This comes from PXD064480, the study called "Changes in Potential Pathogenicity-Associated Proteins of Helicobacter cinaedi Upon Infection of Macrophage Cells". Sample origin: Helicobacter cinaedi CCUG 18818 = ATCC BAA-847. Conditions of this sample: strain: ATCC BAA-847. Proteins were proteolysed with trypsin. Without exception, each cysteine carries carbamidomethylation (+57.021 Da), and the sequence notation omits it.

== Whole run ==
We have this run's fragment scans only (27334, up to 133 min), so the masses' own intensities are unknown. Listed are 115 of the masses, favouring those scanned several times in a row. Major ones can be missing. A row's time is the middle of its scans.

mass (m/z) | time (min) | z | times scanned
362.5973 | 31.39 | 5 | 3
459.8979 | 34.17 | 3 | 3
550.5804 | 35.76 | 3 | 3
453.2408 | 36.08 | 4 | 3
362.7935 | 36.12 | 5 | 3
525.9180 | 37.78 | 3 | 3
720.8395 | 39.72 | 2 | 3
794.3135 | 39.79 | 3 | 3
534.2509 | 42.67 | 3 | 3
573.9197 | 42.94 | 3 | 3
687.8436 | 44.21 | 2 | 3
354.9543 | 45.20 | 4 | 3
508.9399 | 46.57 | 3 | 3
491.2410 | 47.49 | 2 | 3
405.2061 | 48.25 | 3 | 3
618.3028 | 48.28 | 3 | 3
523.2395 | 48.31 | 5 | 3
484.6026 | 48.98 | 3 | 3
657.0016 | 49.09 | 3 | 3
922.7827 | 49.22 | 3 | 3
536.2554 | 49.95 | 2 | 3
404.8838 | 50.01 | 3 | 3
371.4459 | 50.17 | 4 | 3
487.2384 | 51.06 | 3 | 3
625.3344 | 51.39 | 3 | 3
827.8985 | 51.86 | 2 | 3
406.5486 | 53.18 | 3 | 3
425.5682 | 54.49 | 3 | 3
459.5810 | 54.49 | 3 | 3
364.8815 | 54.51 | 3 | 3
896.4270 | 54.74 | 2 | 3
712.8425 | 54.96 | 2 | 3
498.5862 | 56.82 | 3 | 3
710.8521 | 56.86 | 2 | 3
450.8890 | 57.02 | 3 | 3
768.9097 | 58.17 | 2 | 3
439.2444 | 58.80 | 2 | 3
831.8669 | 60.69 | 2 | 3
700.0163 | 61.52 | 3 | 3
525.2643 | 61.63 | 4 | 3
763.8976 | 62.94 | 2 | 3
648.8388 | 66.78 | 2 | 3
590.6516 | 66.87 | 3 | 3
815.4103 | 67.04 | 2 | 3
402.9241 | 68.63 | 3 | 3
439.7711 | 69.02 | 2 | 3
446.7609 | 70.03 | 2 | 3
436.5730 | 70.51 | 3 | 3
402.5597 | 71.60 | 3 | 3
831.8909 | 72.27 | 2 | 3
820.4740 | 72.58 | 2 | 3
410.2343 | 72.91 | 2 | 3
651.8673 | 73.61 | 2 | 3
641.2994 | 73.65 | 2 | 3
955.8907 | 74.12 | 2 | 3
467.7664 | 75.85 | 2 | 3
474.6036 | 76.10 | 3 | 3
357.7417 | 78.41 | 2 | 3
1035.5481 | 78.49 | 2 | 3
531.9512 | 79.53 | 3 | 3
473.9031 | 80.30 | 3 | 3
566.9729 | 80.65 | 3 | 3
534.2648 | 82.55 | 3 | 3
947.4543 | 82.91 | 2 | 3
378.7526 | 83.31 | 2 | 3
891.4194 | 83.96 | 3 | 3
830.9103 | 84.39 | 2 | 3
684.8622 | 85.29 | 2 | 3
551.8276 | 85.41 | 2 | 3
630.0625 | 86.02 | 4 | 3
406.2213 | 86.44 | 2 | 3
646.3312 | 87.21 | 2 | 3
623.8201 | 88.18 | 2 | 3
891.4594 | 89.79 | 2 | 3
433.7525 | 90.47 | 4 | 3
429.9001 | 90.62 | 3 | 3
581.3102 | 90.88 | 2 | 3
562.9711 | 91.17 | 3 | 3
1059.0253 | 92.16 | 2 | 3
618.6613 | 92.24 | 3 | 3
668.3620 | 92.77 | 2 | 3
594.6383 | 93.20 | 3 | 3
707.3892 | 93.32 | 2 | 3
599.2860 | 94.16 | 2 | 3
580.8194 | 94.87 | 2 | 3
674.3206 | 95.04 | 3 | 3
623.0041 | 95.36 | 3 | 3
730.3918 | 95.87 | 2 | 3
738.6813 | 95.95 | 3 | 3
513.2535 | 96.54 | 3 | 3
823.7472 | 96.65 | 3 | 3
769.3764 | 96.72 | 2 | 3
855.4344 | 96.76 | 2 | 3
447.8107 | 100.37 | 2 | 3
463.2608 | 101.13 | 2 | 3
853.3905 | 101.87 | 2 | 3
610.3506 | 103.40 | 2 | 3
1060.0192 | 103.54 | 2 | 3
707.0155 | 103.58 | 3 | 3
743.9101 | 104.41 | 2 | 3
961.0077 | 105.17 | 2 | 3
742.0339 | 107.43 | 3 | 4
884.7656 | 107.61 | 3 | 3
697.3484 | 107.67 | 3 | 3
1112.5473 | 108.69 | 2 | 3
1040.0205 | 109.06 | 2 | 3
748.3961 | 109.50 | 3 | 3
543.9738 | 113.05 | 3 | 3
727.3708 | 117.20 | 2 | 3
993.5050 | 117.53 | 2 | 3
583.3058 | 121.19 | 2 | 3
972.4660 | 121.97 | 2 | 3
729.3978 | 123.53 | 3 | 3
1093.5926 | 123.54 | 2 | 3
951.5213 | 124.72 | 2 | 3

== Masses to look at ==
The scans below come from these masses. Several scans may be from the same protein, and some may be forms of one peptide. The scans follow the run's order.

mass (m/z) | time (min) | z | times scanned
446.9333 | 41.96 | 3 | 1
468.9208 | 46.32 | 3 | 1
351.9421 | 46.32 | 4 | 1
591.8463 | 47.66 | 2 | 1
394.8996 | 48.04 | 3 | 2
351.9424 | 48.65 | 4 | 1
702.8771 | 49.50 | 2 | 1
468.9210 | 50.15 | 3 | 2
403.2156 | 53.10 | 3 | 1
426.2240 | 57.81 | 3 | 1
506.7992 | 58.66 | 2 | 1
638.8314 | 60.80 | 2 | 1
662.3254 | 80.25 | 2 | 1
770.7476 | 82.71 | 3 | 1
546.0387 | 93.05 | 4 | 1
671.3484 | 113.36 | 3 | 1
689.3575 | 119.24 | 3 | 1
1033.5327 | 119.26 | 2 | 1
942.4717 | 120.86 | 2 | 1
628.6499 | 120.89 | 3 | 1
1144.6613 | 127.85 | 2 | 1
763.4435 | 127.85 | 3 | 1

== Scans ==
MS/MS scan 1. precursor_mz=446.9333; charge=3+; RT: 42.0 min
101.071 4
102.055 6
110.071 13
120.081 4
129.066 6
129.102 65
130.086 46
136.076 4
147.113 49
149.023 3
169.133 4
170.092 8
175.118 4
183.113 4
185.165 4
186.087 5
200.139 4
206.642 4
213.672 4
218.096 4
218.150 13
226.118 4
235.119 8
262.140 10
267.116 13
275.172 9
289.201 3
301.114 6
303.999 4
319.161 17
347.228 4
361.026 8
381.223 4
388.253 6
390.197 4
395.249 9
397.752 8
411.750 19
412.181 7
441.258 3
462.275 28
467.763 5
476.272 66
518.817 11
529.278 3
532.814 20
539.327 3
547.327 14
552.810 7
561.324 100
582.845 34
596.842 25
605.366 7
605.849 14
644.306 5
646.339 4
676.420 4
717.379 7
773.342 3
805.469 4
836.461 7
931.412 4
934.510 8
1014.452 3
Interpreted peaks: y1 +K (147.11) | y2 +A (218.15) | y3 +G (275.17) | y4 +L (388.25) | y6 +EE (646.34) | y7 +A (717.38) | b3 2+ +RVR (206.64) | b6 2+ +PIA (347.23) | b7 2+ +E (411.75) | b8 2+ +E (476.27) | b9 2+ +L (532.81) | b10 2+ +G (561.32) | b11 2+ +A (596.84) | y1-H2O (129.10) | y1-NH3 (130.09) | y2-H2O (200.14) | y11-H2O 2+ (582.85) | b2-NH3 2+ (120.08) | b3-NH3 (395.25) | b6-NH3 (676.42) | b7-NH3 (805.47) | b8-NH3 (934.51) | b8-NH3 2+ (467.76) | b10-NH3 2+ (552.81) | precursor-NH3 3+ (441.26) | GA-CO internal (101.07) | GA internal (129.07) | immonium E (102.06)
Assignment: RVRPIAEELGAK (confidence 99%)
Source protein: Enoyl-[acyl-carrier-protein] reductase [NADH] (HCBAA847_2187, A0AAI8QHU7)

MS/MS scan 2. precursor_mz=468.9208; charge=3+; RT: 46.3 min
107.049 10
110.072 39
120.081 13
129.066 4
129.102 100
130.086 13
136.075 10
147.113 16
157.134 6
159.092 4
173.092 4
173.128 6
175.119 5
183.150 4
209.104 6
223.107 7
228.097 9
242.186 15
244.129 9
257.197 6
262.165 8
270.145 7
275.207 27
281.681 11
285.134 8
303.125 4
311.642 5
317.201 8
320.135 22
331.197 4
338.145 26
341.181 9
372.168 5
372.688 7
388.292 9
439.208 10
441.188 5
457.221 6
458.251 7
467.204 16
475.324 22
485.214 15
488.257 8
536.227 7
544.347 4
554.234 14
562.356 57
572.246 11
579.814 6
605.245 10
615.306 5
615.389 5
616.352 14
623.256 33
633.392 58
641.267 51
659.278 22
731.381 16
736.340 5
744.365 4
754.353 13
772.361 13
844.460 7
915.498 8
Interpreted peaks: y1 +K (147.11) | y2 +K (275.21) | y3 +L (388.29) | y4 +S (475.32) | y5 +S (562.36) | y5 2+ (281.68) | y6 +A (633.39) | y6 2+ (317.20) | b3 +EAH (338.15) | b4 +F (485.21) | b5 +S (572.25) | b6 +S (659.28) | b7 +L (772.36) | y1-H2O (129.10) | y1-NH3 (130.09) | y2-H2O (257.20) | y5-H2O (544.35) | b3-H2O (320.14) | b4-H2O (467.20) | b5-H2O (554.23) | b6-H2O (641.27) | b7-H2O (754.35) | a2 (173.09) | a4 (457.22) | a7 (744.37) | AH internal (209.10) | LK internal (242.19) | HF internal (285.13) | HFS internal (372.17) | immonium H (110.07) | immonium F (120.08)
Assignment: EAHFSSLASSLKK (confidence 99%)
Source protein: Enoyl-[acyl-carrier-protein] reductase [NADH] (HCBAA847_2187, A0AAI8QHU7)

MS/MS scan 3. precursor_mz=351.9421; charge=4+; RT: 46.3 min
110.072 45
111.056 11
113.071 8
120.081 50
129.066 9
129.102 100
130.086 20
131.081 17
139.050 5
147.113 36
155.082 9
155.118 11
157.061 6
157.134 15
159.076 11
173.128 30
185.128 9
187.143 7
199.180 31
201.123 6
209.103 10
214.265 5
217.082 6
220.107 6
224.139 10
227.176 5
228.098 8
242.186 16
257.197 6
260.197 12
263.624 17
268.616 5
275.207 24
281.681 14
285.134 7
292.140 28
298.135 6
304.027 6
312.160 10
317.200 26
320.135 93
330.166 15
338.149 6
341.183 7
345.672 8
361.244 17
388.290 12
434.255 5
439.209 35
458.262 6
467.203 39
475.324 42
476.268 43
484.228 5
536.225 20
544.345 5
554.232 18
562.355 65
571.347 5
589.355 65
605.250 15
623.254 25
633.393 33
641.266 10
The same neutral mass as scan 2, in a different charge state and at about the same time. Shared peaks include that scan's y1, y2, y3, y4, y5, y5 2+, y6 and y6 2+.
Interpreted peaks: y1 +K (147.11) | y2 +K (275.21) | y3 +L (388.29) | y4 +S (475.32) | y5 +S (562.36) | y5 2+ (281.68) | y6 +A (633.39) | y6 2+ (317.20) | b3 +EAH (338.15) | y1-H2O (129.10) | y1-NH3 (130.09) | y2-H2O (257.20) | y5-H2O (544.35) | b3-H2O (320.14) | b4-H2O (467.20) | b5-H2O (554.23) | b6-H2O (641.27) | AS-CO internal (131.08) | LA-CO internal (157.13) | AS internal (159.08) | SL-CO internal (173.13) | LA internal (185.13) | SL internal (201.12) | AH internal (209.10) | LK internal (242.19) | HF internal (285.13) | immonium H (110.07) | immonium F (120.08)
Assignment: EAHFSSLASSLKK (confidence 99%)
Source protein: Enoyl-[acyl-carrier-protein] reductase [NADH] (HCBAA847_2187, A0AAI8QHU7)

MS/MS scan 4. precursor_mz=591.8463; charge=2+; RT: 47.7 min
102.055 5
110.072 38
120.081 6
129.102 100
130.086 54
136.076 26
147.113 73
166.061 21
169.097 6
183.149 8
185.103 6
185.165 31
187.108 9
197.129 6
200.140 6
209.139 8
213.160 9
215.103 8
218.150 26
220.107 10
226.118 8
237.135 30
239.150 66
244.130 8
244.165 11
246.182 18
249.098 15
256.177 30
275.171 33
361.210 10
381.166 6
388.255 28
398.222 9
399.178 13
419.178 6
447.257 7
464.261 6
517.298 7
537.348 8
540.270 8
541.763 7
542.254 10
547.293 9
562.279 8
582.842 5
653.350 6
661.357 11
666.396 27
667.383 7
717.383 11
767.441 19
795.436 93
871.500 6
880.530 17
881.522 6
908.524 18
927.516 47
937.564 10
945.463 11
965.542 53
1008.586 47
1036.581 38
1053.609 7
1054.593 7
Compared with scan 1, this peptide measures about 156.10 Da lighter. The peaks in common include scan 1's y1, y2, y3, y4 and y7. Moved by the same mass, divided by the ion's charge: that scan's b8 2+ to 398.22 (b7 2+ here).
Interpreted peaks: y1 +K (147.11) | y2 +A (218.15) | y3 +G (275.17) | y4 +L (388.26) | y5 +E (517.30) | y7 +AE (717.38) | y9 +PI (927.52) | y9 2+ (464.26) | b2 +VR (256.18) | b5 +PIA (537.35) | b6 +E (666.40) | b7 +E (795.44) | b7 2+ (398.22) | b8 +L (908.52) | b9 +G (965.54) | b10 +A (1036.58) | y1-H2O (129.10) | y1-NH3 (130.09) | y2-H2O (200.14) | b2-NH3 (239.15) | a7 (767.44) | a8 (880.53) | a10 (1008.59) | precursor-H2O 2+ (582.84) | PIAEE internal (540.27) | PIAEEL internal (653.35) | immonium E (102.06)
Assignment: VRPIAEELGAK (confidence 99%)
Source protein: Enoyl-[acyl-carrier-protein] reductase [NADH] (HCBAA847_2187, A0AAI8QHU7)

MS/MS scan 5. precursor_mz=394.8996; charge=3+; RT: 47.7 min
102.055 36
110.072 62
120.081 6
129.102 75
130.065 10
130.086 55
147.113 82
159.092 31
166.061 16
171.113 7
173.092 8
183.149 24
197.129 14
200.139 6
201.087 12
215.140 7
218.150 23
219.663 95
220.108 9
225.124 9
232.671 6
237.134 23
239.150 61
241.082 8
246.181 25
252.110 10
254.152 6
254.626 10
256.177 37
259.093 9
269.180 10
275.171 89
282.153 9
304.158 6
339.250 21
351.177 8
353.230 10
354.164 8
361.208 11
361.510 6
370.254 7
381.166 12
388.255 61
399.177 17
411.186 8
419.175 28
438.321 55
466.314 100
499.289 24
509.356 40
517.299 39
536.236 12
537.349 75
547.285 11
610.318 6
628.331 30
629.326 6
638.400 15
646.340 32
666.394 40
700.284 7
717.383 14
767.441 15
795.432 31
The same neutral mass as scan 4, at another charge and at about the same time. The peaks in common include that scan's b6, b7, y1, y2, y3, y4, y5 and y7.
Interpreted peaks: y1 +K (147.11) | y2 +A (218.15) | y3 +G (275.17) | y4 +L (388.26) | y5 +E (517.30) | y6 +E (646.34) | y7 +A (717.38) | b2 +VR (256.18) | b3 +P (353.23) | b4 +I (466.31) | b5 +A (537.35) | b5 2+ (269.18) | b6 +E (666.39) | b7 +E (795.43) | y1-H2O (129.10) | y1-NH3 (130.09) | y2-H2O (200.14) | y5-H2O (499.29) | y6-H2O (628.33) | b2-NH3 (239.15) | b2-NH3 2+ (120.08) | a4 (438.32) | a5 (509.36) | a6 (638.40) | a7 (767.44) | LG internal (171.11) | AE-CO internal (173.09) | AE internal (201.09) | EE-H2O internal (241.08) | EE internal (259.09) | immonium E (102.06)
Assignment: VRPIAEELGAK (confidence 99%)
Source protein: Enoyl-[acyl-carrier-protein] reductase [NADH] (HCBAA847_2187, A0AAI8QHU7)

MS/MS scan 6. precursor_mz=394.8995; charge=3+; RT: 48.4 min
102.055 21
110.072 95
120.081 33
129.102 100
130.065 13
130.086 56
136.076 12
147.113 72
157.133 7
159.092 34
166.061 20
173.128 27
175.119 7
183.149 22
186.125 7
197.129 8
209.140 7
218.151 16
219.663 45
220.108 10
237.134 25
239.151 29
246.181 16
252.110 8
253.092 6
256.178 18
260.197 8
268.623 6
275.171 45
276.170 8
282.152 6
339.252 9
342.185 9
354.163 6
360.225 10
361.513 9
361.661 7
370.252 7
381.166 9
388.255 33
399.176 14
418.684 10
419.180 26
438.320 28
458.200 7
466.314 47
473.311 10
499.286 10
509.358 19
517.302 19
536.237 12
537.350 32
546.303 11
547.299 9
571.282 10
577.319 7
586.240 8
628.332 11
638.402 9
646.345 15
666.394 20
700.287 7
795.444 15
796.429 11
The same precursor as scan 5. Shared peaks include scan 5's b6, b7, y1, y2, y3, y4, y5 and y6.
Interpreted peaks: y1 +K (147.11) | y2 +A (218.15) | y3 +G (275.17) | y4 +L (388.26) | y5 +E (517.30) | y6 +E (646.35) | b2 +VR (256.18) | b4 +PI (466.31) | b5 +A (537.35) | b6 +E (666.39) | b7 +E (795.44) | y1-H2O (129.10) | y1-NH3 (130.09) | y5-H2O (499.29) | y6-H2O (628.33) | b2-NH3 (239.15) | a4 (438.32) | a5 (509.36) | a6 (638.40) | immonium E (102.06)
Assignment: VRPIAEELGAK (confidence 99%)
Source protein: Enoyl-[acyl-carrier-protein] reductase [NADH] (HCBAA847_2187, A0AAI8QHU7)

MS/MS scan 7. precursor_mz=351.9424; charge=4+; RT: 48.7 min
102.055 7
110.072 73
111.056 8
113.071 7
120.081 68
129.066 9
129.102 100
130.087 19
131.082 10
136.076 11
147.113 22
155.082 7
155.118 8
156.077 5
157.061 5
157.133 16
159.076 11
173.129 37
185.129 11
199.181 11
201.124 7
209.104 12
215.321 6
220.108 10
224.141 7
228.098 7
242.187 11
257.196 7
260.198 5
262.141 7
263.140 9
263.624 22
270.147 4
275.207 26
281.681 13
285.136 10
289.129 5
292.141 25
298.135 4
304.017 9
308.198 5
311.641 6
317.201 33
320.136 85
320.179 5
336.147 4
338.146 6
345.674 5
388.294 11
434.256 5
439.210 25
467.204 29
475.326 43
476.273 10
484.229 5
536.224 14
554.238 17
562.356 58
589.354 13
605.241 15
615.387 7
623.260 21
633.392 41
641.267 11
The same neutral mass as scan 2, in a different charge state, but 2 min later. Shared peaks include scan 2's y1, y2, y3, y4, y5, y5 2+, y6 and y6 2+.
Interpreted peaks: y1 +K (147.11) | y2 +K (275.21) | y3 +L (388.29) | y4 +S (475.33) | y5 +S (562.36) | y5 2+ (281.68) | y6 +A (633.39) | y6 2+ (317.20) | b3 +EAH (338.15) | y1-H2O (129.10) | y1-NH3 (130.09) | y2-H2O (257.20) | y6-H2O (615.39) | y6-H2O 2+ (308.20) | b3-H2O (320.14) | b4-H2O (467.20) | b5-H2O (554.24) | b6-H2O (641.27) | a1 (102.06) | AS-CO internal (131.08) | LA-CO internal (157.13) | AS internal (159.08) | SL-CO internal (173.13) | LA internal (185.13) | SL internal (201.12) | AH internal (209.10) | LK internal (242.19) | HF internal (285.14) | immonium H (110.07) | immonium F (120.08)
Assignment: EAHFSSLASSLKK (confidence 99%)
Source protein: Enoyl-[acyl-carrier-protein] reductase [NADH] (HCBAA847_2187, A0AAI8QHU7)

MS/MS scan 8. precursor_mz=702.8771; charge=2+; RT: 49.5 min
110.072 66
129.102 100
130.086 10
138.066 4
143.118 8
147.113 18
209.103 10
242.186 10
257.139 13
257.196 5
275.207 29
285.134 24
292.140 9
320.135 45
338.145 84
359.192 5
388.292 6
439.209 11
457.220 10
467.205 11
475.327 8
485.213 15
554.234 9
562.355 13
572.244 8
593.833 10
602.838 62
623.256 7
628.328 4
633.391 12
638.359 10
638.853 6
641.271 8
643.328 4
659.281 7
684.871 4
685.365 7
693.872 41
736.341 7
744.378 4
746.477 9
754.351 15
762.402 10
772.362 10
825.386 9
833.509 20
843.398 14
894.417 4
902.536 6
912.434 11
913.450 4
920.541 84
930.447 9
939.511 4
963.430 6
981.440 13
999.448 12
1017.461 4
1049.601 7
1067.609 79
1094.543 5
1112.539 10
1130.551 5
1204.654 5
Same neutral mass as scan 3, in a different charge state, but 3 min later. Recurring here: that scan's b3, y1, y2, y3, y4, y5 and y6.
Interpreted peaks: y1 +K (147.11) | y2 +K (275.21) | y3 +L (388.29) | y4 +S (475.33) | y5 +S (562.36) | y6 +A (633.39) | y7 +L (746.48) | y8 +S (833.51) | y9 +S (920.54) | y10 +F (1067.61) | y11 2+ +H (602.84) | y12 2+ +A (638.36) | b3 +EAH (338.15) | b4 +F (485.21) | b5 +S (572.24) | b6 +S (659.28) | b7 +L (772.36) | b8 +A (843.40) | b10 +SS (1017.46) | b11 +L (1130.55) | y1-H2O (129.10) | y1-NH3 (130.09) | y2-H2O (257.20) | y9-H2O (902.54) | y10-H2O (1049.60) | y11-H2O 2+ (593.83) | b3-H2O (320.14) | b4-H2O (467.21) | b5-H2O (554.23) | b6-H2O (641.27) | b7-H2O (754.35) | b8-H2O (825.39) | b10-H2O (999.45) | b11-H2O (1112.54) | a4 (457.22) | precursor-H2O 2+ (693.87) | AH internal (209.10) | LK internal (242.19) | HF-CO internal (257.14) | HF internal (285.13) | SSLA internal (359.19) | immonium H (110.07)
Assignment: EAHFSSLASSLKK (confidence 99%)
Source protein: Enoyl-[acyl-carrier-protein] reductase [NADH] (HCBAA847_2187, A0AAI8QHU7)

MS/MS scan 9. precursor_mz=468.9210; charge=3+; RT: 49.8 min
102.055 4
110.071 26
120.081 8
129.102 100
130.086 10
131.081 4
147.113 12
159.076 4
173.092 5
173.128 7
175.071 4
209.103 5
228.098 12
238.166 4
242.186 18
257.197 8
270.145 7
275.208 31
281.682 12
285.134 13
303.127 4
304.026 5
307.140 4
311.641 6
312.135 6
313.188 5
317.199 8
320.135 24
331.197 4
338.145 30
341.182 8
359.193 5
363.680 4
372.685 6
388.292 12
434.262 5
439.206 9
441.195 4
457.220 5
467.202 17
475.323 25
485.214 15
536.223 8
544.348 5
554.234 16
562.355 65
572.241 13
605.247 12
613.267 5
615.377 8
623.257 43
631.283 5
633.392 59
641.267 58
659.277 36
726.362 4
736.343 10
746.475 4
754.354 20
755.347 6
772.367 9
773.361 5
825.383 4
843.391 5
The same precursor as scan 2, but 3 min later. Shared peaks include that scan's y1, y2, y3, y4, y5, y5 2+, y6 and y6 2+.
Interpreted peaks: y1 +K (147.11) | y2 +K (275.21) | y3 +L (388.29) | y4 +S (475.32) | y4 2+ (238.17) | y5 +S (562.36) | y5 2+ (281.68) | y6 +A (633.39) | y6 2+ (317.20) | y7 +L (746.48) | b3 +EAH (338.15) | b4 +F (485.21) | b5 +S (572.24) | b6 +S (659.28) | b7 +L (772.37) | b8 +A (843.39) | y1-H2O (129.10) | y1-NH3 (130.09) | y2-H2O (257.20) | y5-H2O (544.35) | y6-H2O (615.38) | b3-H2O (320.14) | b4-H2O (467.20) | b5-H2O (554.23) | b6-H2O (641.27) | b7-H2O (754.35) | b8-H2O (825.38) | a1 (102.06) | a2 (173.09) | a4 (457.22) | a6 (631.28) | AS-CO internal (131.08) | AS internal (159.08) | SS internal (175.07) | AH internal (209.10) | LK internal (242.19) | HF internal (285.13) | SSLA internal (359.19) | immonium H (110.07) | immonium F (120.08)
Assignment: EAHFSSLASSLKK (confidence 99%)
Source protein: Enoyl-[acyl-carrier-protein] reductase [NADH] (HCBAA847_2187, A0AAI8QHU7)

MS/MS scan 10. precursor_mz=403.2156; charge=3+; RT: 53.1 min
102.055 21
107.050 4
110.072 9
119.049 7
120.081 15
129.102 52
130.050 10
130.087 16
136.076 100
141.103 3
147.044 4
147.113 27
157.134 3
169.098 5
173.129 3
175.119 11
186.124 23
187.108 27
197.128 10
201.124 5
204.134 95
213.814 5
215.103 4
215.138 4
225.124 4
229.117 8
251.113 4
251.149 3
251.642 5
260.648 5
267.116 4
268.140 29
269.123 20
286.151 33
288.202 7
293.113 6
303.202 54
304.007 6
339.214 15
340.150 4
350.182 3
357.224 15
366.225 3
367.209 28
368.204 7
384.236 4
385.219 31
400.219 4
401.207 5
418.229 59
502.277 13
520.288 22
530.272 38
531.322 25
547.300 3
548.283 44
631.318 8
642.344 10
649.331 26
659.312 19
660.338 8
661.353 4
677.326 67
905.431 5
Interpreted peaks: y1 +K (147.11) | y2 +G (204.13) | y3 +V (303.20) | y4 +D (418.23) | b2 +ER (286.15) | b3 +V (385.22) | b4 +Y (548.28) | b5 +E (677.33) | b7 +LD (905.43) | y1-H2O (129.10) | y1-NH3 (130.09) | y2-H2O (186.12) | y2-NH3 (187.11) | y4-H2O (400.22) | y4-NH3 (401.21) | y6-H2O (642.34) | b2-H2O (268.14) | b2-NH3 (269.12) | b3-H2O (367.21) | b4-H2O (530.27) | b5-H2O (659.31) | a1 (102.06) | a3 (357.22) | a4 (520.29) | a5 (649.33) | LD-CO internal (201.12) | DV internal (215.10) | LD internal (229.12) | YE internal (293.11) | immonium Y (136.08)
Assignment: ERVYELDVGK (confidence 99%)
Source protein: Enoyl-[acyl-carrier-protein] reductase [NADH] (HCBAA847_2187, A0AAI8QHU7)

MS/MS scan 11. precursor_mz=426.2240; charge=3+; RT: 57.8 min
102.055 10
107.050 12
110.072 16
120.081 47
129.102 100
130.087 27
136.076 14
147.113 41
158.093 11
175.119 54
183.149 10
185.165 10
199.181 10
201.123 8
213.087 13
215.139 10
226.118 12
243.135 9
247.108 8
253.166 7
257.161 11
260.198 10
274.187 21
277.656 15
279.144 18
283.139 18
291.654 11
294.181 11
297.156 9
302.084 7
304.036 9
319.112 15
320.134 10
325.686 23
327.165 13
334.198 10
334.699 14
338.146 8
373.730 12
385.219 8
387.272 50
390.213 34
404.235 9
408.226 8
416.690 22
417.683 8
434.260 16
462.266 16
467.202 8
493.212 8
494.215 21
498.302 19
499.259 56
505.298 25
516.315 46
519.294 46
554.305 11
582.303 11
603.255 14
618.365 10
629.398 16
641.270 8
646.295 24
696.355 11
Compared with scan 3, the neutral mass is about 128.09 Da lighter. Shared peaks include scan 3's b3 and y1. Moved by the same mass: that scan's y3 to 260.20 (y2 here), y5 to 434.26 (y4 here), y6 to 505.30 (y5 here).
Interpreted peaks: y1 +K (147.11) | y2 +L (260.20) | y4 +SS (434.26) | y5 +A (505.30) | b3 +EAH (338.15) | y1-H2O (129.10) | y1-NH3 (130.09) | b3-H2O (320.13) | b4-H2O (467.20) | b6-H2O (641.27) | a1 (102.06) | immonium H (110.07) | immonium F (120.08)
Assignment: EAHFSSLASSLK (confidence 90%)
Source protein: Enoyl-[acyl-carrier-protein] reductase [NADH] (HCBAA847_2187, A0AAI8QHU7)
Apparently also in the isolation window: IRDNM(+15.99)LELVR/3 at m/z 425.57, with y1 (175.12) | y2 (274.19) | b3 (385.22) | y3 (387.27) | b4 (499.26) | y4 (516.32) | y5 (629.40) | b5 (646.30)

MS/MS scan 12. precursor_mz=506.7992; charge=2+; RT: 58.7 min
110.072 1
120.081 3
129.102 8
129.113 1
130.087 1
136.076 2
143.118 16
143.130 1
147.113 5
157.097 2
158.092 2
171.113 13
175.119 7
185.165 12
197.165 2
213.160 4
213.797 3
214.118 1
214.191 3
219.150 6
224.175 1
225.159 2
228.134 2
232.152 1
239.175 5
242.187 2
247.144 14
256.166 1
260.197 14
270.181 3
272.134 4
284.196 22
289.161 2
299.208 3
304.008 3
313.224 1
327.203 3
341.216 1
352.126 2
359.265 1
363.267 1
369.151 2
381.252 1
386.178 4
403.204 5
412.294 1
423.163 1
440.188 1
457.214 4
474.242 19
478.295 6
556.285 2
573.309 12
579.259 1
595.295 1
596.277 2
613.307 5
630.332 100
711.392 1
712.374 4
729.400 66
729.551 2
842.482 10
Interpreted peaks: y1 +R (175.12) | y2 +N (289.16) | y3 +N (403.20) | y4 +A (474.24) | y5 +V (573.31) | y6 +G (630.33) | y7 +V (729.40) | y8 +I (842.48) | b2 +GL (171.11) | b3 +I (284.20) | y1-NH3 (158.09) | y2-NH3 (272.13) | y3-NH3 (386.18) | y4-NH3 (457.21) | y5-NH3 (556.29) | y6-NH3 (613.31) | y7-NH3 (712.37) | a2 (143.12) | VG-CO internal (129.10) | VG internal (157.10) | IV-CO internal (185.17) | IV internal (213.16) | GVA internal (228.13) | VGV internal (256.17) | IVG internal (270.18) | VGVA internal (327.20) | immonium R (129.11)
Assignment: GLIVGVANNR (confidence 99%)
Source protein: Enoyl-[acyl-carrier-protein] reductase [NADH] (HCBAA847_2187, A0AAI8QHU7)

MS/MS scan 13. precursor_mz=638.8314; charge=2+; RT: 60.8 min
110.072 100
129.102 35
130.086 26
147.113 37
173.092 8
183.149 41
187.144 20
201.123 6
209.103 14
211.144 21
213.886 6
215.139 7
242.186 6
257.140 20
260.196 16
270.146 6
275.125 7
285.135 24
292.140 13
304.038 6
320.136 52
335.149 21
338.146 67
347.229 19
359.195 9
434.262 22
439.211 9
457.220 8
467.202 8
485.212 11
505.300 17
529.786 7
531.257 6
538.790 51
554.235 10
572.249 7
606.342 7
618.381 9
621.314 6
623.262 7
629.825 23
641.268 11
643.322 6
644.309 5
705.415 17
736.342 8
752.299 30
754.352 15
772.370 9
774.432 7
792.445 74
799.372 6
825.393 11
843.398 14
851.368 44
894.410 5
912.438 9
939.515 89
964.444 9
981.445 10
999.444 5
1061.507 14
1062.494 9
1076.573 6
The same neutral mass as scan 11, in a different charge state, but 3 min later. The peaks in common include scan 11's b3, y1, y2, y4 and y5.
Interpreted peaks: y1 +K (147.11) | y2 +L (260.20) | y3 +S (347.23) | y4 +S (434.26) | y5 +A (505.30) | y6 +L (618.38) | y7 +S (705.42) | y8 +S (792.45) | y9 +F (939.52) | y10 +H (1076.57) | y10 2+ (538.79) | b3 +EAH (338.15) | b4 +F (485.21) | b5 +S (572.25) | b7 +SL (772.37) | b8 +A (843.40) | y1-H2O (129.10) | y1-NH3 (130.09) | y2-H2O (242.19) | y8-H2O (774.43) | y10-H2O 2+ (529.79) | b3-H2O (320.14) | b4-H2O (467.20) | b5-H2O (554.24) | b6-H2O (641.27) | b7-H2O (754.35) | b8-H2O (825.39) | b10-H2O (999.44) | a2 (173.09) | a4 (457.22) | precursor-H2O 2+ (629.83) | SL internal (201.12) | AH internal (209.10) | HF-CO internal (257.14) | HF internal (285.14) | SSLA internal (359.20) | immonium H (110.07)
Assignment: EAHFSSLASSLK (confidence 99%)
Source protein: Enoyl-[acyl-carrier-protein] reductase [NADH] (HCBAA847_2187, A0AAI8QHU7)

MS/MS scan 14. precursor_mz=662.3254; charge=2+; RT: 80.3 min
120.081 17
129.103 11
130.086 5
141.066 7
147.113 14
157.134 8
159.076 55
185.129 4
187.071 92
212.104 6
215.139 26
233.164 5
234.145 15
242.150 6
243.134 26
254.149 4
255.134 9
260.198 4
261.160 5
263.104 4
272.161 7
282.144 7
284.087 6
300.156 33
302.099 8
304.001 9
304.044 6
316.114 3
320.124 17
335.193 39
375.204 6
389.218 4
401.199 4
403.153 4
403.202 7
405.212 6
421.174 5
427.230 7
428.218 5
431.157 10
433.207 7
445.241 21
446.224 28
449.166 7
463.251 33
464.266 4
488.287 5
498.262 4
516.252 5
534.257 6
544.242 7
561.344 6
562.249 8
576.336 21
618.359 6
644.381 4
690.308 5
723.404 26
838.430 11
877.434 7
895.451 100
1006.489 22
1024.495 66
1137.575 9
Interpreted peaks: y1 +K (147.11) | y2 +S (234.15) | y3 +T (335.19) | y4 +Q (463.25) | y5 +I (576.34) | y6 +F (723.40) | y7 +D (838.43) | y8 +G (895.45) | y9 +E (1024.50) | y10 +L (1137.58) | b2 +DA (187.07) | b3 +L (300.16) | y1-H2O (129.10) | y1-NH3 (130.09) | y4-H2O (445.24) | y4-NH3 (446.22) | y8-H2O (877.43) | y9-H2O (1006.49) | b3-H2O (282.14) | a2 (159.08) | a3 (272.16) | AL-CO internal (157.13) | AL internal (185.13) | LE-CO internal (215.14) | FI-CO internal (233.16) | IQ internal (242.15) | LE internal (243.13) | FI internal (261.16) | DF internal (263.10) | EGD-H2O internal (284.09) | EGD internal (302.10) | GDF internal (320.12) | FIQ internal (389.22) | GDFI internal (433.21) | EGDF internal (449.17) | immonium F (120.08)
Assignment: DALEGDFIQTSK (confidence 99%)
Source protein: Enoyl-[acyl-carrier-protein] reductase [NADH] (HCBAA847_2187, A0AAI8QHU7)

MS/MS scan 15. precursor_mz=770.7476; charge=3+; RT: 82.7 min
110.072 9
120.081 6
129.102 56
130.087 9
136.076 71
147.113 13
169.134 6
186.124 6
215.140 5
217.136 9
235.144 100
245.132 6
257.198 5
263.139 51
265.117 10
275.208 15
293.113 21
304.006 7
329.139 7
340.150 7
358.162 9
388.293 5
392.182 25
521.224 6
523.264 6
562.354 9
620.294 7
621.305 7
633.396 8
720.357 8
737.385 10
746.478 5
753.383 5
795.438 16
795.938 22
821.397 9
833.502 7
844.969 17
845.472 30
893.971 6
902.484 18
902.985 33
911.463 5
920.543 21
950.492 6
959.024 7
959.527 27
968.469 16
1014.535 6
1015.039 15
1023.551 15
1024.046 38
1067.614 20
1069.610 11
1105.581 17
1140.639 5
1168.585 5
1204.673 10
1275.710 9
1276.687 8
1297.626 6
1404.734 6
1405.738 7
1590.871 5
Interpreted peaks: y1 +K (147.11) | y2 +K (275.21) | y3 +L (388.29) | y5 +SS (562.35) | y6 +A (633.40) | y7 +L (746.48) | y8 +S (833.50) | y9 +S (920.54) | y10 +F (1067.61) | y11 +H (1204.67) | y12 +A (1275.71) | y13 +E (1404.73) | y15 2+ +GK (795.44) | y16 2+ +V (844.97) | y17 2+ +D (902.48) | y18 2+ +L (959.02) | y19 2+ +E (1023.55) | b2 +VY (263.14) | b3 +E (392.18) | b5 +LD (620.29) | b11 2+ (621.31) | y1-H2O (129.10) | y1-NH3 (130.09) | y2-H2O (257.20) | y17-NH3 2+ (893.97) | y19-H2O 2+ (1014.54) | y19-NH3 2+ (1015.04) | b2-H2O (245.13) | a2 (235.14) | GK internal (186.12) | YE-CO internal (265.12) | YE internal (293.11) | ELD-H2O internal (340.15) | ELD internal (358.16) | YELD internal (521.22) | immonium H (110.07) | immonium F (120.08) | immonium Y (136.08) | y15 2+ isotope (795.94) | y16 2+ isotope (845.47) | y17 2+ isotope (902.99) | y18 2+ isotope (959.53) | y19 2+ isotope (1024.05) | y13 isotope (1405.74)
Assignment: VYELDVGKEAHFSSLASSLKK via the M+2 peak (confidence 99%)
Source protein: Enoyl-[acyl-carrier-protein] reductase [NADH] (HCBAA847_2187, A0AAI8QHU7)

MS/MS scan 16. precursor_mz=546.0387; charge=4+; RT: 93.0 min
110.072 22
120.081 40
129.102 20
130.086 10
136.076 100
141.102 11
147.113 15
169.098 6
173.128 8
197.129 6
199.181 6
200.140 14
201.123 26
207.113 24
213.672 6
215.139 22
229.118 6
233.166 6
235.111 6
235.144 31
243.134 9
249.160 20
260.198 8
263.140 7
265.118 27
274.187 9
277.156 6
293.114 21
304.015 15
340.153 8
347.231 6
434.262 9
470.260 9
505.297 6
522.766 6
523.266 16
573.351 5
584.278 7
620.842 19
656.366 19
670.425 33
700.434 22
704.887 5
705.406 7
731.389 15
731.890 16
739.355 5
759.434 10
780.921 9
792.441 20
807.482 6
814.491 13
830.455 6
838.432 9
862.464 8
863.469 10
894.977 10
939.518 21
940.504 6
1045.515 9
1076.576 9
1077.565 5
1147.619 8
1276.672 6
Interpreted peaks: y1 +K (147.11) | y2 +L (260.20) | y3 +S (347.23) | y4 +S (434.26) | y5 +A (505.30) | y7 +SL (705.41) | y8 +S (792.44) | y9 +F (939.52) | y9 2+ (470.26) | y10 +H (1076.58) | y11 +A (1147.62) | y12 +E (1276.67) | y14 2+ +GK (731.39) | y15 2+ +V (780.92) | y17 2+ +LD (894.98) | b2 +VY (263.14) | b15 2+ (838.43) | y1-H2O (129.10) | y1-NH3 (130.09) | a2 (235.14) | SL-CO internal (173.13) | SL internal (201.12) | EL-CO internal (215.14) | LD internal (229.12) | EL internal (243.13) | YE-CO internal (265.12) | YE internal (293.11) | immonium H (110.07) | immonium F (120.08) | immonium Y (136.08) | y14 2+ isotope (731.89)
Assignment: VYELDVGKEAHFSSLASSLK via the M+1 peak (confidence 99%)
Source protein: Enoyl-[acyl-carrier-protein] reductase [NADH] (HCBAA847_2187, A0AAI8QHU7)

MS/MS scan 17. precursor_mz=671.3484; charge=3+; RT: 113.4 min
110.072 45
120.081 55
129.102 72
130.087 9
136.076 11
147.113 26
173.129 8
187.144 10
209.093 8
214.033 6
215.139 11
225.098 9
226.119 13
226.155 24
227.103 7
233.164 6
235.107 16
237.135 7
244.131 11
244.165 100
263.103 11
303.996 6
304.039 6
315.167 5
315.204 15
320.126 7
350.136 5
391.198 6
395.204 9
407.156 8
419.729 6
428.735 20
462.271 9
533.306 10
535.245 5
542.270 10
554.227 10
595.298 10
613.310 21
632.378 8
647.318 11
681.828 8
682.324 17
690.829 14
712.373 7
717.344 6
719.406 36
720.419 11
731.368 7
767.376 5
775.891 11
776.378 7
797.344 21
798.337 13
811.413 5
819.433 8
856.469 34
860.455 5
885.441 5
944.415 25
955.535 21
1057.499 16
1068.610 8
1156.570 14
Interpreted peaks: y1 +K (147.11) | y2 +P (244.17) | y3 +A (315.20) | y4 +F (462.27) | y5 +A (533.31) | y6 +V (632.38) | y7 +S (719.41) | y8 +H (856.47) | y8 2+ (428.74) | y9 +V (955.54) | y10 +I (1068.61) | y15 2+ (811.41) | b2 +KD (244.13) | b3 +F (391.20) | b5 +GS (535.25) | b6 +F (682.32) | b7 +D (797.34) | b8 +F (944.42) | b9 +I (1057.50) | b10 +V (1156.57) | b11 2+ +H (647.32) | b12 2+ +S (690.83) | b14 2+ +VA (775.89) | y1-H2O (129.10) | y1-NH3 (130.09) | y2-H2O (226.16) | y8-H2O 2+ (419.73) | b2-H2O (226.12) | b2-NH3 (227.10) | b12-H2O 2+ (681.83) | b13-H2O 2+ (731.37) | b14-NH3 2+ (767.38) | HS internal (225.10) | SF internal (235.11) | VH internal (237.14) | DF internal (263.10) | DFG internal (320.13) | SFD internal (350.14) | HSVA internal (395.20) | DFGS internal (407.16) | immonium H (110.07) | immonium F (120.08)
Assignment: KDFGSFDFIVHSVAFAPK (confidence 99%)
Source protein: Enoyl-[acyl-carrier-protein] reductase [NADH] (HCBAA847_2187, A0AAI8QHU7)

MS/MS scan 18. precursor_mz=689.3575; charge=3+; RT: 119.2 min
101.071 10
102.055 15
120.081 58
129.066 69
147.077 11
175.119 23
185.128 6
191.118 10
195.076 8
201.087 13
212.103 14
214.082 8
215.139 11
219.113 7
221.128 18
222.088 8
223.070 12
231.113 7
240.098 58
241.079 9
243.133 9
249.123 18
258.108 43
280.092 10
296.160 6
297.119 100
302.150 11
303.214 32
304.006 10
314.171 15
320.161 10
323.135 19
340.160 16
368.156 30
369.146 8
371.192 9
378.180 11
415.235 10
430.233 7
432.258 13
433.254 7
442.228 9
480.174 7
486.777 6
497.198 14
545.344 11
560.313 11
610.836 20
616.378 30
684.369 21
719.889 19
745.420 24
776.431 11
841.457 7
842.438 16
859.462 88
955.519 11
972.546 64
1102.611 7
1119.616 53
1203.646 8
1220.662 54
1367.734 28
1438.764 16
Interpreted peaks: y1 +R (175.12) | y2 +K (303.21) | y3 +E (432.26) | y4 +L (545.34) | y5 +A (616.38) | y6 +E (745.42) | y7 +N (859.46) | y7 2+ (430.23) | y8 +L (972.55) | y8 2+ (486.78) | y9 +F (1119.62) | y9 2+ (560.31) | y10 +T (1220.66) | y10 2+ (610.84) | y11 +F (1367.73) | y11 2+ (684.37) | y12 +A (1438.76) | y12 2+ (719.89) | y13 2+ +L (776.43) | b2 +EQ (258.11) | y3-NH3 (415.24) | y7-H2O (841.46) | y7-NH3 (842.44) | y8-NH3 (955.52) | y10-NH3 (1203.65) | b2-H2O (240.10) | b2-NH3 (241.08) | b3-H2O (297.12) | b4-H2O (368.16) | b5-H2O (497.20) | a1 (102.06) | GA internal (129.07) | LA internal (185.13) | AF-CO internal (191.12) | AE internal (201.09) | EL-CO internal (215.14) | AF internal (219.11) | FT-CO internal (221.13) | FT-H2O internal (231.11) | EL internal (243.13) | FT internal (249.12) | AEL-H2O internal (296.16) | AFT-H2O internal (302.15) | AEL internal (314.17) | AFT internal (320.16) | GAEL internal (371.19) | immonium Q (101.07) | immonium F (120.08)
Assignment: EQGAELAFTFLNEALEKR (confidence 99%)
Source protein: Enoyl-[acyl-carrier-protein] reductase [NADH] (HCBAA847_2187, A0AAI8QHU7)

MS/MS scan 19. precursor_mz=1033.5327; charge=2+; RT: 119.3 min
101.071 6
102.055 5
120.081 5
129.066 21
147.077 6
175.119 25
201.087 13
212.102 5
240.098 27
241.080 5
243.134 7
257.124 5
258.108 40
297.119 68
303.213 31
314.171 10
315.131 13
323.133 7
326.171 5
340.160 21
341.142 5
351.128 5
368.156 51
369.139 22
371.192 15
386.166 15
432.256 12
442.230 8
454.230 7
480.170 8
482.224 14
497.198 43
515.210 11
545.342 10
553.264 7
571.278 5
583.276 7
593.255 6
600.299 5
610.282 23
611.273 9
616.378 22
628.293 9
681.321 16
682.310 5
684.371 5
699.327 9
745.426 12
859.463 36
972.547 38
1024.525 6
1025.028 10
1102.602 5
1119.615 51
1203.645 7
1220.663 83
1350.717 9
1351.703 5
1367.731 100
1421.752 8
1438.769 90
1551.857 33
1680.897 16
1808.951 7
Same neutral mass as scan 18, at another charge and at about the same time. The peaks in common include scan 18's y6, y7, y8, y9, y10, y11, y11 2+ and y12.
Interpreted peaks: y1 +R (175.12) | y2 +K (303.21) | y3 +E (432.26) | y4 +L (545.34) | y5 +A (616.38) | y6 +E (745.43) | y7 +N (859.46) | y8 +L (972.55) | y9 +F (1119.62) | y10 +T (1220.66) | y11 +F (1367.73) | y11 2+ (684.37) | y12 +A (1438.77) | y13 +L (1551.86) | y14 +E (1680.90) | y16 +GA (1808.95) | b2 +EQ (258.11) | b3 +G (315.13) | b4 +A (386.17) | b5 +E (515.21) | b6 +L (628.29) | b7 +A (699.33) | y10-NH3 (1203.65) | y12-NH3 (1421.75) | b2-H2O (240.10) | b2-NH3 (241.08) | b3-H2O (297.12) | b4-H2O (368.16) | b4-NH3 (369.14) | b5-H2O (497.20) | b6-H2O (610.28) | b7-H2O (681.32) | b7-NH3 (682.31) | a1 (102.06) | a6 (600.30) | precursor-H2O 2+ (1024.53) | GA internal (129.07) | AE internal (201.09) | EL internal (243.13) | QGA internal (257.12) | AEL internal (314.17) | GAEL internal (371.19) | immonium Q (101.07) | immonium F (120.08) | precursor-H2O 2+ isotope (1025.03)
Assignment: EQGAELAFTFLNEALEKR (confidence 99%)
Source protein: Enoyl-[acyl-carrier-protein] reductase [NADH] (HCBAA847_2187, A0AAI8QHU7)

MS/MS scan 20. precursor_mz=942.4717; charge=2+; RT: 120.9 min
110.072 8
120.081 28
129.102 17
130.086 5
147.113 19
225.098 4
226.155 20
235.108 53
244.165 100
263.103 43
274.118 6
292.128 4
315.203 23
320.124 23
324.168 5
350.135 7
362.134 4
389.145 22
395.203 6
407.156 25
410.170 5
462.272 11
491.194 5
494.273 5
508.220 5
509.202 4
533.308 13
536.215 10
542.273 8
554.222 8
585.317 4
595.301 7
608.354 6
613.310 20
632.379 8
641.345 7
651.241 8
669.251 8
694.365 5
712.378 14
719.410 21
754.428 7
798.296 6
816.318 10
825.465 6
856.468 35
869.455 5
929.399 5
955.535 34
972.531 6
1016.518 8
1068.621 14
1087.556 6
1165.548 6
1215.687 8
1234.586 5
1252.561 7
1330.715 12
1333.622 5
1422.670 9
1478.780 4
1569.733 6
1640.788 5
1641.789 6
Against scan 17, this peptide measures about 128.09 Da lighter. Recurring here: that scan's y3, y4, y5, y6, y7, y8, y9 and y10. Shifted by that mass: that scan's b3 to 263.10 (b2 here), b5 to 407.16 (b4 here), b6 to 554.22 (b5 here), b7 to 669.25 (b6 here), b8 to 816.32 (b7 here).
Interpreted peaks: y1 +K (147.11) | y2 +P (244.17) | y3 +A (315.20) | y4 +F (462.27) | y5 +A (533.31) | y6 +V (632.38) | y7 +S (719.41) | y8 +H (856.47) | y9 +V (955.54) | y10 +I (1068.62) | y11 +F (1215.69) | y12 +D (1330.72) | b2 +DF (263.10) | b3 +G (320.12) | b4 +S (407.16) | b5 +F (554.22) | b6 +D (669.25) | b7 +F (816.32) | b8 +I (929.40) | b11 +VHS (1252.56) | b13 +VA (1422.67) | b14 +F (1569.73) | b15 +A (1640.79) | y1-H2O (129.10) | y1-NH3 (130.09) | y2-H2O (226.16) | b4-H2O (389.15) | b5-H2O (536.22) | b6-H2O (651.24) | b12-H2O (1333.62) | a2 (235.11) | a3 (292.13) | HS internal (225.10) | VHS internal (324.17) | SFD internal (350.14) | HSVA internal (395.20) | FDF internal (410.17) | immonium H (110.07) | immonium F (120.08) | b15 isotope (1641.79)
Assignment: DFGSFDFIVHSVAFAPK (confidence 99%)
Source protein: Enoyl-[acyl-carrier-protein] reductase [NADH] (HCBAA847_2187, A0AAI8QHU7)

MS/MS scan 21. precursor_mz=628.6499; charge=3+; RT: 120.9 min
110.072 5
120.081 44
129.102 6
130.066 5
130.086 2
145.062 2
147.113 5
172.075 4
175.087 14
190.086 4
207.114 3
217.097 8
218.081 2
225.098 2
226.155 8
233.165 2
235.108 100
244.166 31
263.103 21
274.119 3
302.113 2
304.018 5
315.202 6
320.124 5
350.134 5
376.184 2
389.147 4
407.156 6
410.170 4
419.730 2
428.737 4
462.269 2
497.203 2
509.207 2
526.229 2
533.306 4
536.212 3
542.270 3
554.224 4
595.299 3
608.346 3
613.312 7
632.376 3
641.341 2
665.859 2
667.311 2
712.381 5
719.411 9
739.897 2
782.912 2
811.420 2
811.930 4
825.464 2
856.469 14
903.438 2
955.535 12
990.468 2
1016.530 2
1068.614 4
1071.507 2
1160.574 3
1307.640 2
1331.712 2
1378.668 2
The same neutral mass as scan 20, in a different charge state and at about the same time. The peaks in common include scan 20's y3, y4, y5, y6, y7, y8, y9 and y10.
Interpreted peaks: y1 +K (147.11) | y2 +P (244.17) | y3 +A (315.20) | y4 +F (462.27) | y5 +A (533.31) | y6 +V (632.38) | y7 +S (719.41) | y8 +H (856.47) | y8 2+ (428.74) | y9 +V (955.54) | y10 +I (1068.61) | y11 2+ +F (608.35) | y12 2+ +D (665.86) | y14 2+ +SF (782.91) | y15 2+ +G (811.42) | b2 +DF (263.10) | b3 +G (320.12) | b4 +S (407.16) | b5 +F (554.22) | y1-H2O (129.10) | y1-NH3 (130.09) | y2-H2O (226.16) | y8-H2O 2+ (419.73) | b3-H2O (302.11) | b4-H2O (389.15) | b5-H2O (536.21) | b12-H2O 2+ (667.31) | a2 (235.11) | a5 (526.23) | GS internal (145.06) | HS internal (225.10) | SFD internal (350.13) | DFI internal (376.18) | FDF internal (410.17) | SFDF internal (497.20) | immonium H (110.07) | immonium F (120.08)
Assignment: DFGSFDFIVHSVAFAPK (confidence 99%)
Source protein: Enoyl-[acyl-carrier-protein] reductase [NADH] (HCBAA847_2187, A0AAI8QHU7)

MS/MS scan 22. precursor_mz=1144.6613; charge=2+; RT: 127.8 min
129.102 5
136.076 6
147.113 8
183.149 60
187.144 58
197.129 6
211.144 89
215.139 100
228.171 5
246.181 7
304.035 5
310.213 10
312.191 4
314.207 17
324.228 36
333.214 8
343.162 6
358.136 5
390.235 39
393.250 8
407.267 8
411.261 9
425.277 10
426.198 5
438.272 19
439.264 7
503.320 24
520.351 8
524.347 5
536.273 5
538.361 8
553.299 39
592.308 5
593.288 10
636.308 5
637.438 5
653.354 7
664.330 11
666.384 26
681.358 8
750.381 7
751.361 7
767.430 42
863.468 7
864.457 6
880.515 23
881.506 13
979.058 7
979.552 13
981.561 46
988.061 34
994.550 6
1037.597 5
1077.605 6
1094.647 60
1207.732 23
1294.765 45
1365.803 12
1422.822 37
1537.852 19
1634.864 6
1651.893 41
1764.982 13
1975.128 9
Interpreted peaks: y1 +K (147.11) | y2 +V (246.18) | y3 +S (333.21) | y4 +G (390.24) | y5 +L (503.32) | y6 +Y (666.38) | y7 +T (767.43) | y8 +L (880.52) | y9 +T (981.56) | y10 +L (1094.65) | y11 +I (1207.73) | y12 +S (1294.77) | y13 +A (1365.80) | y14 +G (1422.82) | y15 +N(+0.98) (1537.85) | y16 +N (1651.89) | y17 +L (1764.98) | y19 +PL (1975.13) | y19 2+ (988.06) | y20 2+ +V (1037.60) | b2 +TL (215.14) | b3 +V (314.21) | b4 +P (411.26) | b5 +L (524.35) | b10 (994.55) | y1-H2O (129.10) | y2-H2O (228.17) | y16-NH3 (1634.86) | y19-H2O 2+ (979.06) | y19-NH3 2+ (979.55) | b2-H2O (197.13) | b4-H2O (393.25) | a2 (187.14) | PL-CO internal (183.15) | PL internal (211.14) | LVP internal (310.21) | PLL internal (324.23) | LNN(+0.98) internal (343.16) | NN(+0.98)GA internal (358.14) | PLLN internal (438.27) | PLLNN(+0.98) internal (553.30) | immonium Y (136.08)
Assignment: TLVPLLNN(+0.98)GASILTLTYLGSVK (confidence 99%)
Source protein: Enoyl-[acyl-carrier-protein] reductase [NADH] (HCBAA847_2187, A0AAI8QHU7)

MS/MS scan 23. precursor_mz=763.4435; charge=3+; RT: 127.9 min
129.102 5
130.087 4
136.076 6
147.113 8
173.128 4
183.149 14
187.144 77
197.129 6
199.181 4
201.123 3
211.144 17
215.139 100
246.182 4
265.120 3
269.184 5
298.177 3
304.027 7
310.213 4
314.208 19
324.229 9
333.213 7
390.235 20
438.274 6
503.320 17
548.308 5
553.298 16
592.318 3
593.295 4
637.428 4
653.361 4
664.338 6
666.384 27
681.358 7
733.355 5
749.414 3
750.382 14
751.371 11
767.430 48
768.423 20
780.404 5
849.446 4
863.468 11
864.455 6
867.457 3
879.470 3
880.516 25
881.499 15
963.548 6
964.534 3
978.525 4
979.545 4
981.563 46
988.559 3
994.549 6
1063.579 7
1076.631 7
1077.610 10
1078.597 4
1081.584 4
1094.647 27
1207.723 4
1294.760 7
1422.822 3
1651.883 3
Same neutral mass as scan 22, at another charge and at about the same time. The peaks in common include scan 22's y7, y8, y9, y10, y11, y12, y14 and y16.
Interpreted peaks: y1 +K (147.11) | y2 +V (246.18) | y3 +S (333.21) | y4 +G (390.24) | y5 +L (503.32) | y6 +Y (666.38) | y7 +T (767.43) | y8 +L (880.52) | y9 +T (981.56) | y10 +L (1094.65) | y11 +I (1207.72) | y12 +S (1294.76) | y14 +GA (1422.82) | y16 +NN(+0.98) (1651.88) | b2 +TL (215.14) | b3 +V (314.21) | b6 +PLL (637.43) | b10 (994.55) | b11 +S (1081.58) | y1-H2O (129.10) | y1-NH3 (130.09) | y7-H2O (749.41) | y9-H2O (963.55) | y9-NH3 (964.53) | y10-H2O (1076.63) | y10-NH3 (1077.61) | y19-NH3 2+ (979.55) | b2-H2O (197.13) | b11-H2O (1063.58) | a2 (187.14) | SI-CO internal (173.13) | PL-CO internal (183.15) | SI internal (201.12) | PL internal (211.14) | TY internal (265.12) | LVP internal (310.21) | PLL internal (324.23) | PLLN internal (438.27) | PLLNN(+0.98) internal (553.30) | immonium Y (136.08)
Assignment: TLVPLLNN(+0.98)GASILTLTYLGSVK (confidence 75%) or TLVPLLN(+0.98)NGASILTLTYLGSVK (confidence 15%)
Source protein: Enoyl-[acyl-carrier-protein] reductase [NADH] (HCBAA847_2187, A0AAI8QHU7)

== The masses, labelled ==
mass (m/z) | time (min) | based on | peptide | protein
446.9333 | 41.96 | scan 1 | RVRPIAEELGAK | Enoyl-[acyl-carrier-protein] reductase [NADH] (A0AAI8QHU7)
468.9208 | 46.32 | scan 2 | EAHFSSLASSLKK | Enoyl-[acyl-carrier-protein] reductase [NADH] (A0AAI8QHU7)
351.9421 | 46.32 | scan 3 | EAHFSSLASSLKK | Enoyl-[acyl-carrier-protein] reductase [NADH] (A0AAI8QHU7)
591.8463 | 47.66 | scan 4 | VRPIAEELGAK | Enoyl-[acyl-carrier-protein] reductase [NADH] (A0AAI8QHU7)
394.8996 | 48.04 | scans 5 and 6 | VRPIAEELGAK | Enoyl-[acyl-carrier-protein] reductase [NADH] (A0AAI8QHU7)
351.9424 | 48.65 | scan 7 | EAHFSSLASSLKK | Enoyl-[acyl-carrier-protein] reductase [NADH] (A0AAI8QHU7)
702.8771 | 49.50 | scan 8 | EAHFSSLASSLKK | Enoyl-[acyl-carrier-protein] reductase [NADH] (A0AAI8QHU7)
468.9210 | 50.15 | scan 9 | EAHFSSLASSLKK | Enoyl-[acyl-carrier-protein] reductase [NADH] (A0AAI8QHU7)
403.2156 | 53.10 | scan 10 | ERVYELDVGK | Enoyl-[acyl-carrier-protein] reductase [NADH] (A0AAI8QHU7)
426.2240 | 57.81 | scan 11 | EAHFSSLASSLK | Enoyl-[acyl-carrier-protein] reductase [NADH] (A0AAI8QHU7)
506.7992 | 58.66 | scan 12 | GLIVGVANNR | Enoyl-[acyl-carrier-protein] reductase [NADH] (A0AAI8QHU7)
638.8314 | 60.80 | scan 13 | EAHFSSLASSLK | Enoyl-[acyl-carrier-protein] reductase [NADH] (A0AAI8QHU7)
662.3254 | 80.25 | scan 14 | DALEGDFIQTSK | Enoyl-[acyl-carrier-protein] reductase [NADH] (A0AAI8QHU7)
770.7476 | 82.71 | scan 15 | VYELDVGKEAHFSSLASSLKK via the M+2 peak | Enoyl-[acyl-carrier-protein] reductase [NADH] (A0AAI8QHU7)
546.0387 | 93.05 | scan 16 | VYELDVGKEAHFSSLASSLK via the M+1 peak | Enoyl-[acyl-carrier-protein] reductase [NADH] (A0AAI8QHU7)
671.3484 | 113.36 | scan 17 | KDFGSFDFIVHSVAFAPK | Enoyl-[acyl-carrier-protein] reductase [NADH] (A0AAI8QHU7)
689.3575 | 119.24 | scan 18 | EQGAELAFTFLNEALEKR | Enoyl-[acyl-carrier-protein] reductase [NADH] (A0AAI8QHU7)
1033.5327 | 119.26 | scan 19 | EQGAELAFTFLNEALEKR | Enoyl-[acyl-carrier-protein] reductase [NADH] (A0AAI8QHU7)
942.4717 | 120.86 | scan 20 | DFGSFDFIVHSVAFAPK | Enoyl-[acyl-carrier-protein] reductase [NADH] (A0AAI8QHU7)
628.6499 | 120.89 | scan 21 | DFGSFDFIVHSVAFAPK | Enoyl-[acyl-carrier-protein] reductase [NADH] (A0AAI8QHU7)
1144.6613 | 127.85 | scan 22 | TLVPLLNN(+0.98)GASILTLTYLGSVK | Enoyl-[acyl-carrier-protein] reductase [NADH] (A0AAI8QHU7)
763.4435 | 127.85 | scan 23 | TLVPLLNN(+0.98)GASILTLTYLGSVK (uncertain) | Enoyl-[acyl-carrier-protein] reductase [NADH] (A0AAI8QHU7)

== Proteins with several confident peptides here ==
- Scans 1, 2, 3, 4, 5, 6, 7, 8, 9, 10, 11, 12, 13, 14, 15, 16, 17, 18, 19, 20, 21, 22 and 23: 13 peptides of Enoyl-[acyl-carrier-protein] reductase [NADH] (HCBAA847_2187, A0AAI8QHU7). These scans cover residues 8-17, 29-109 and 129-150 of its 278 residues.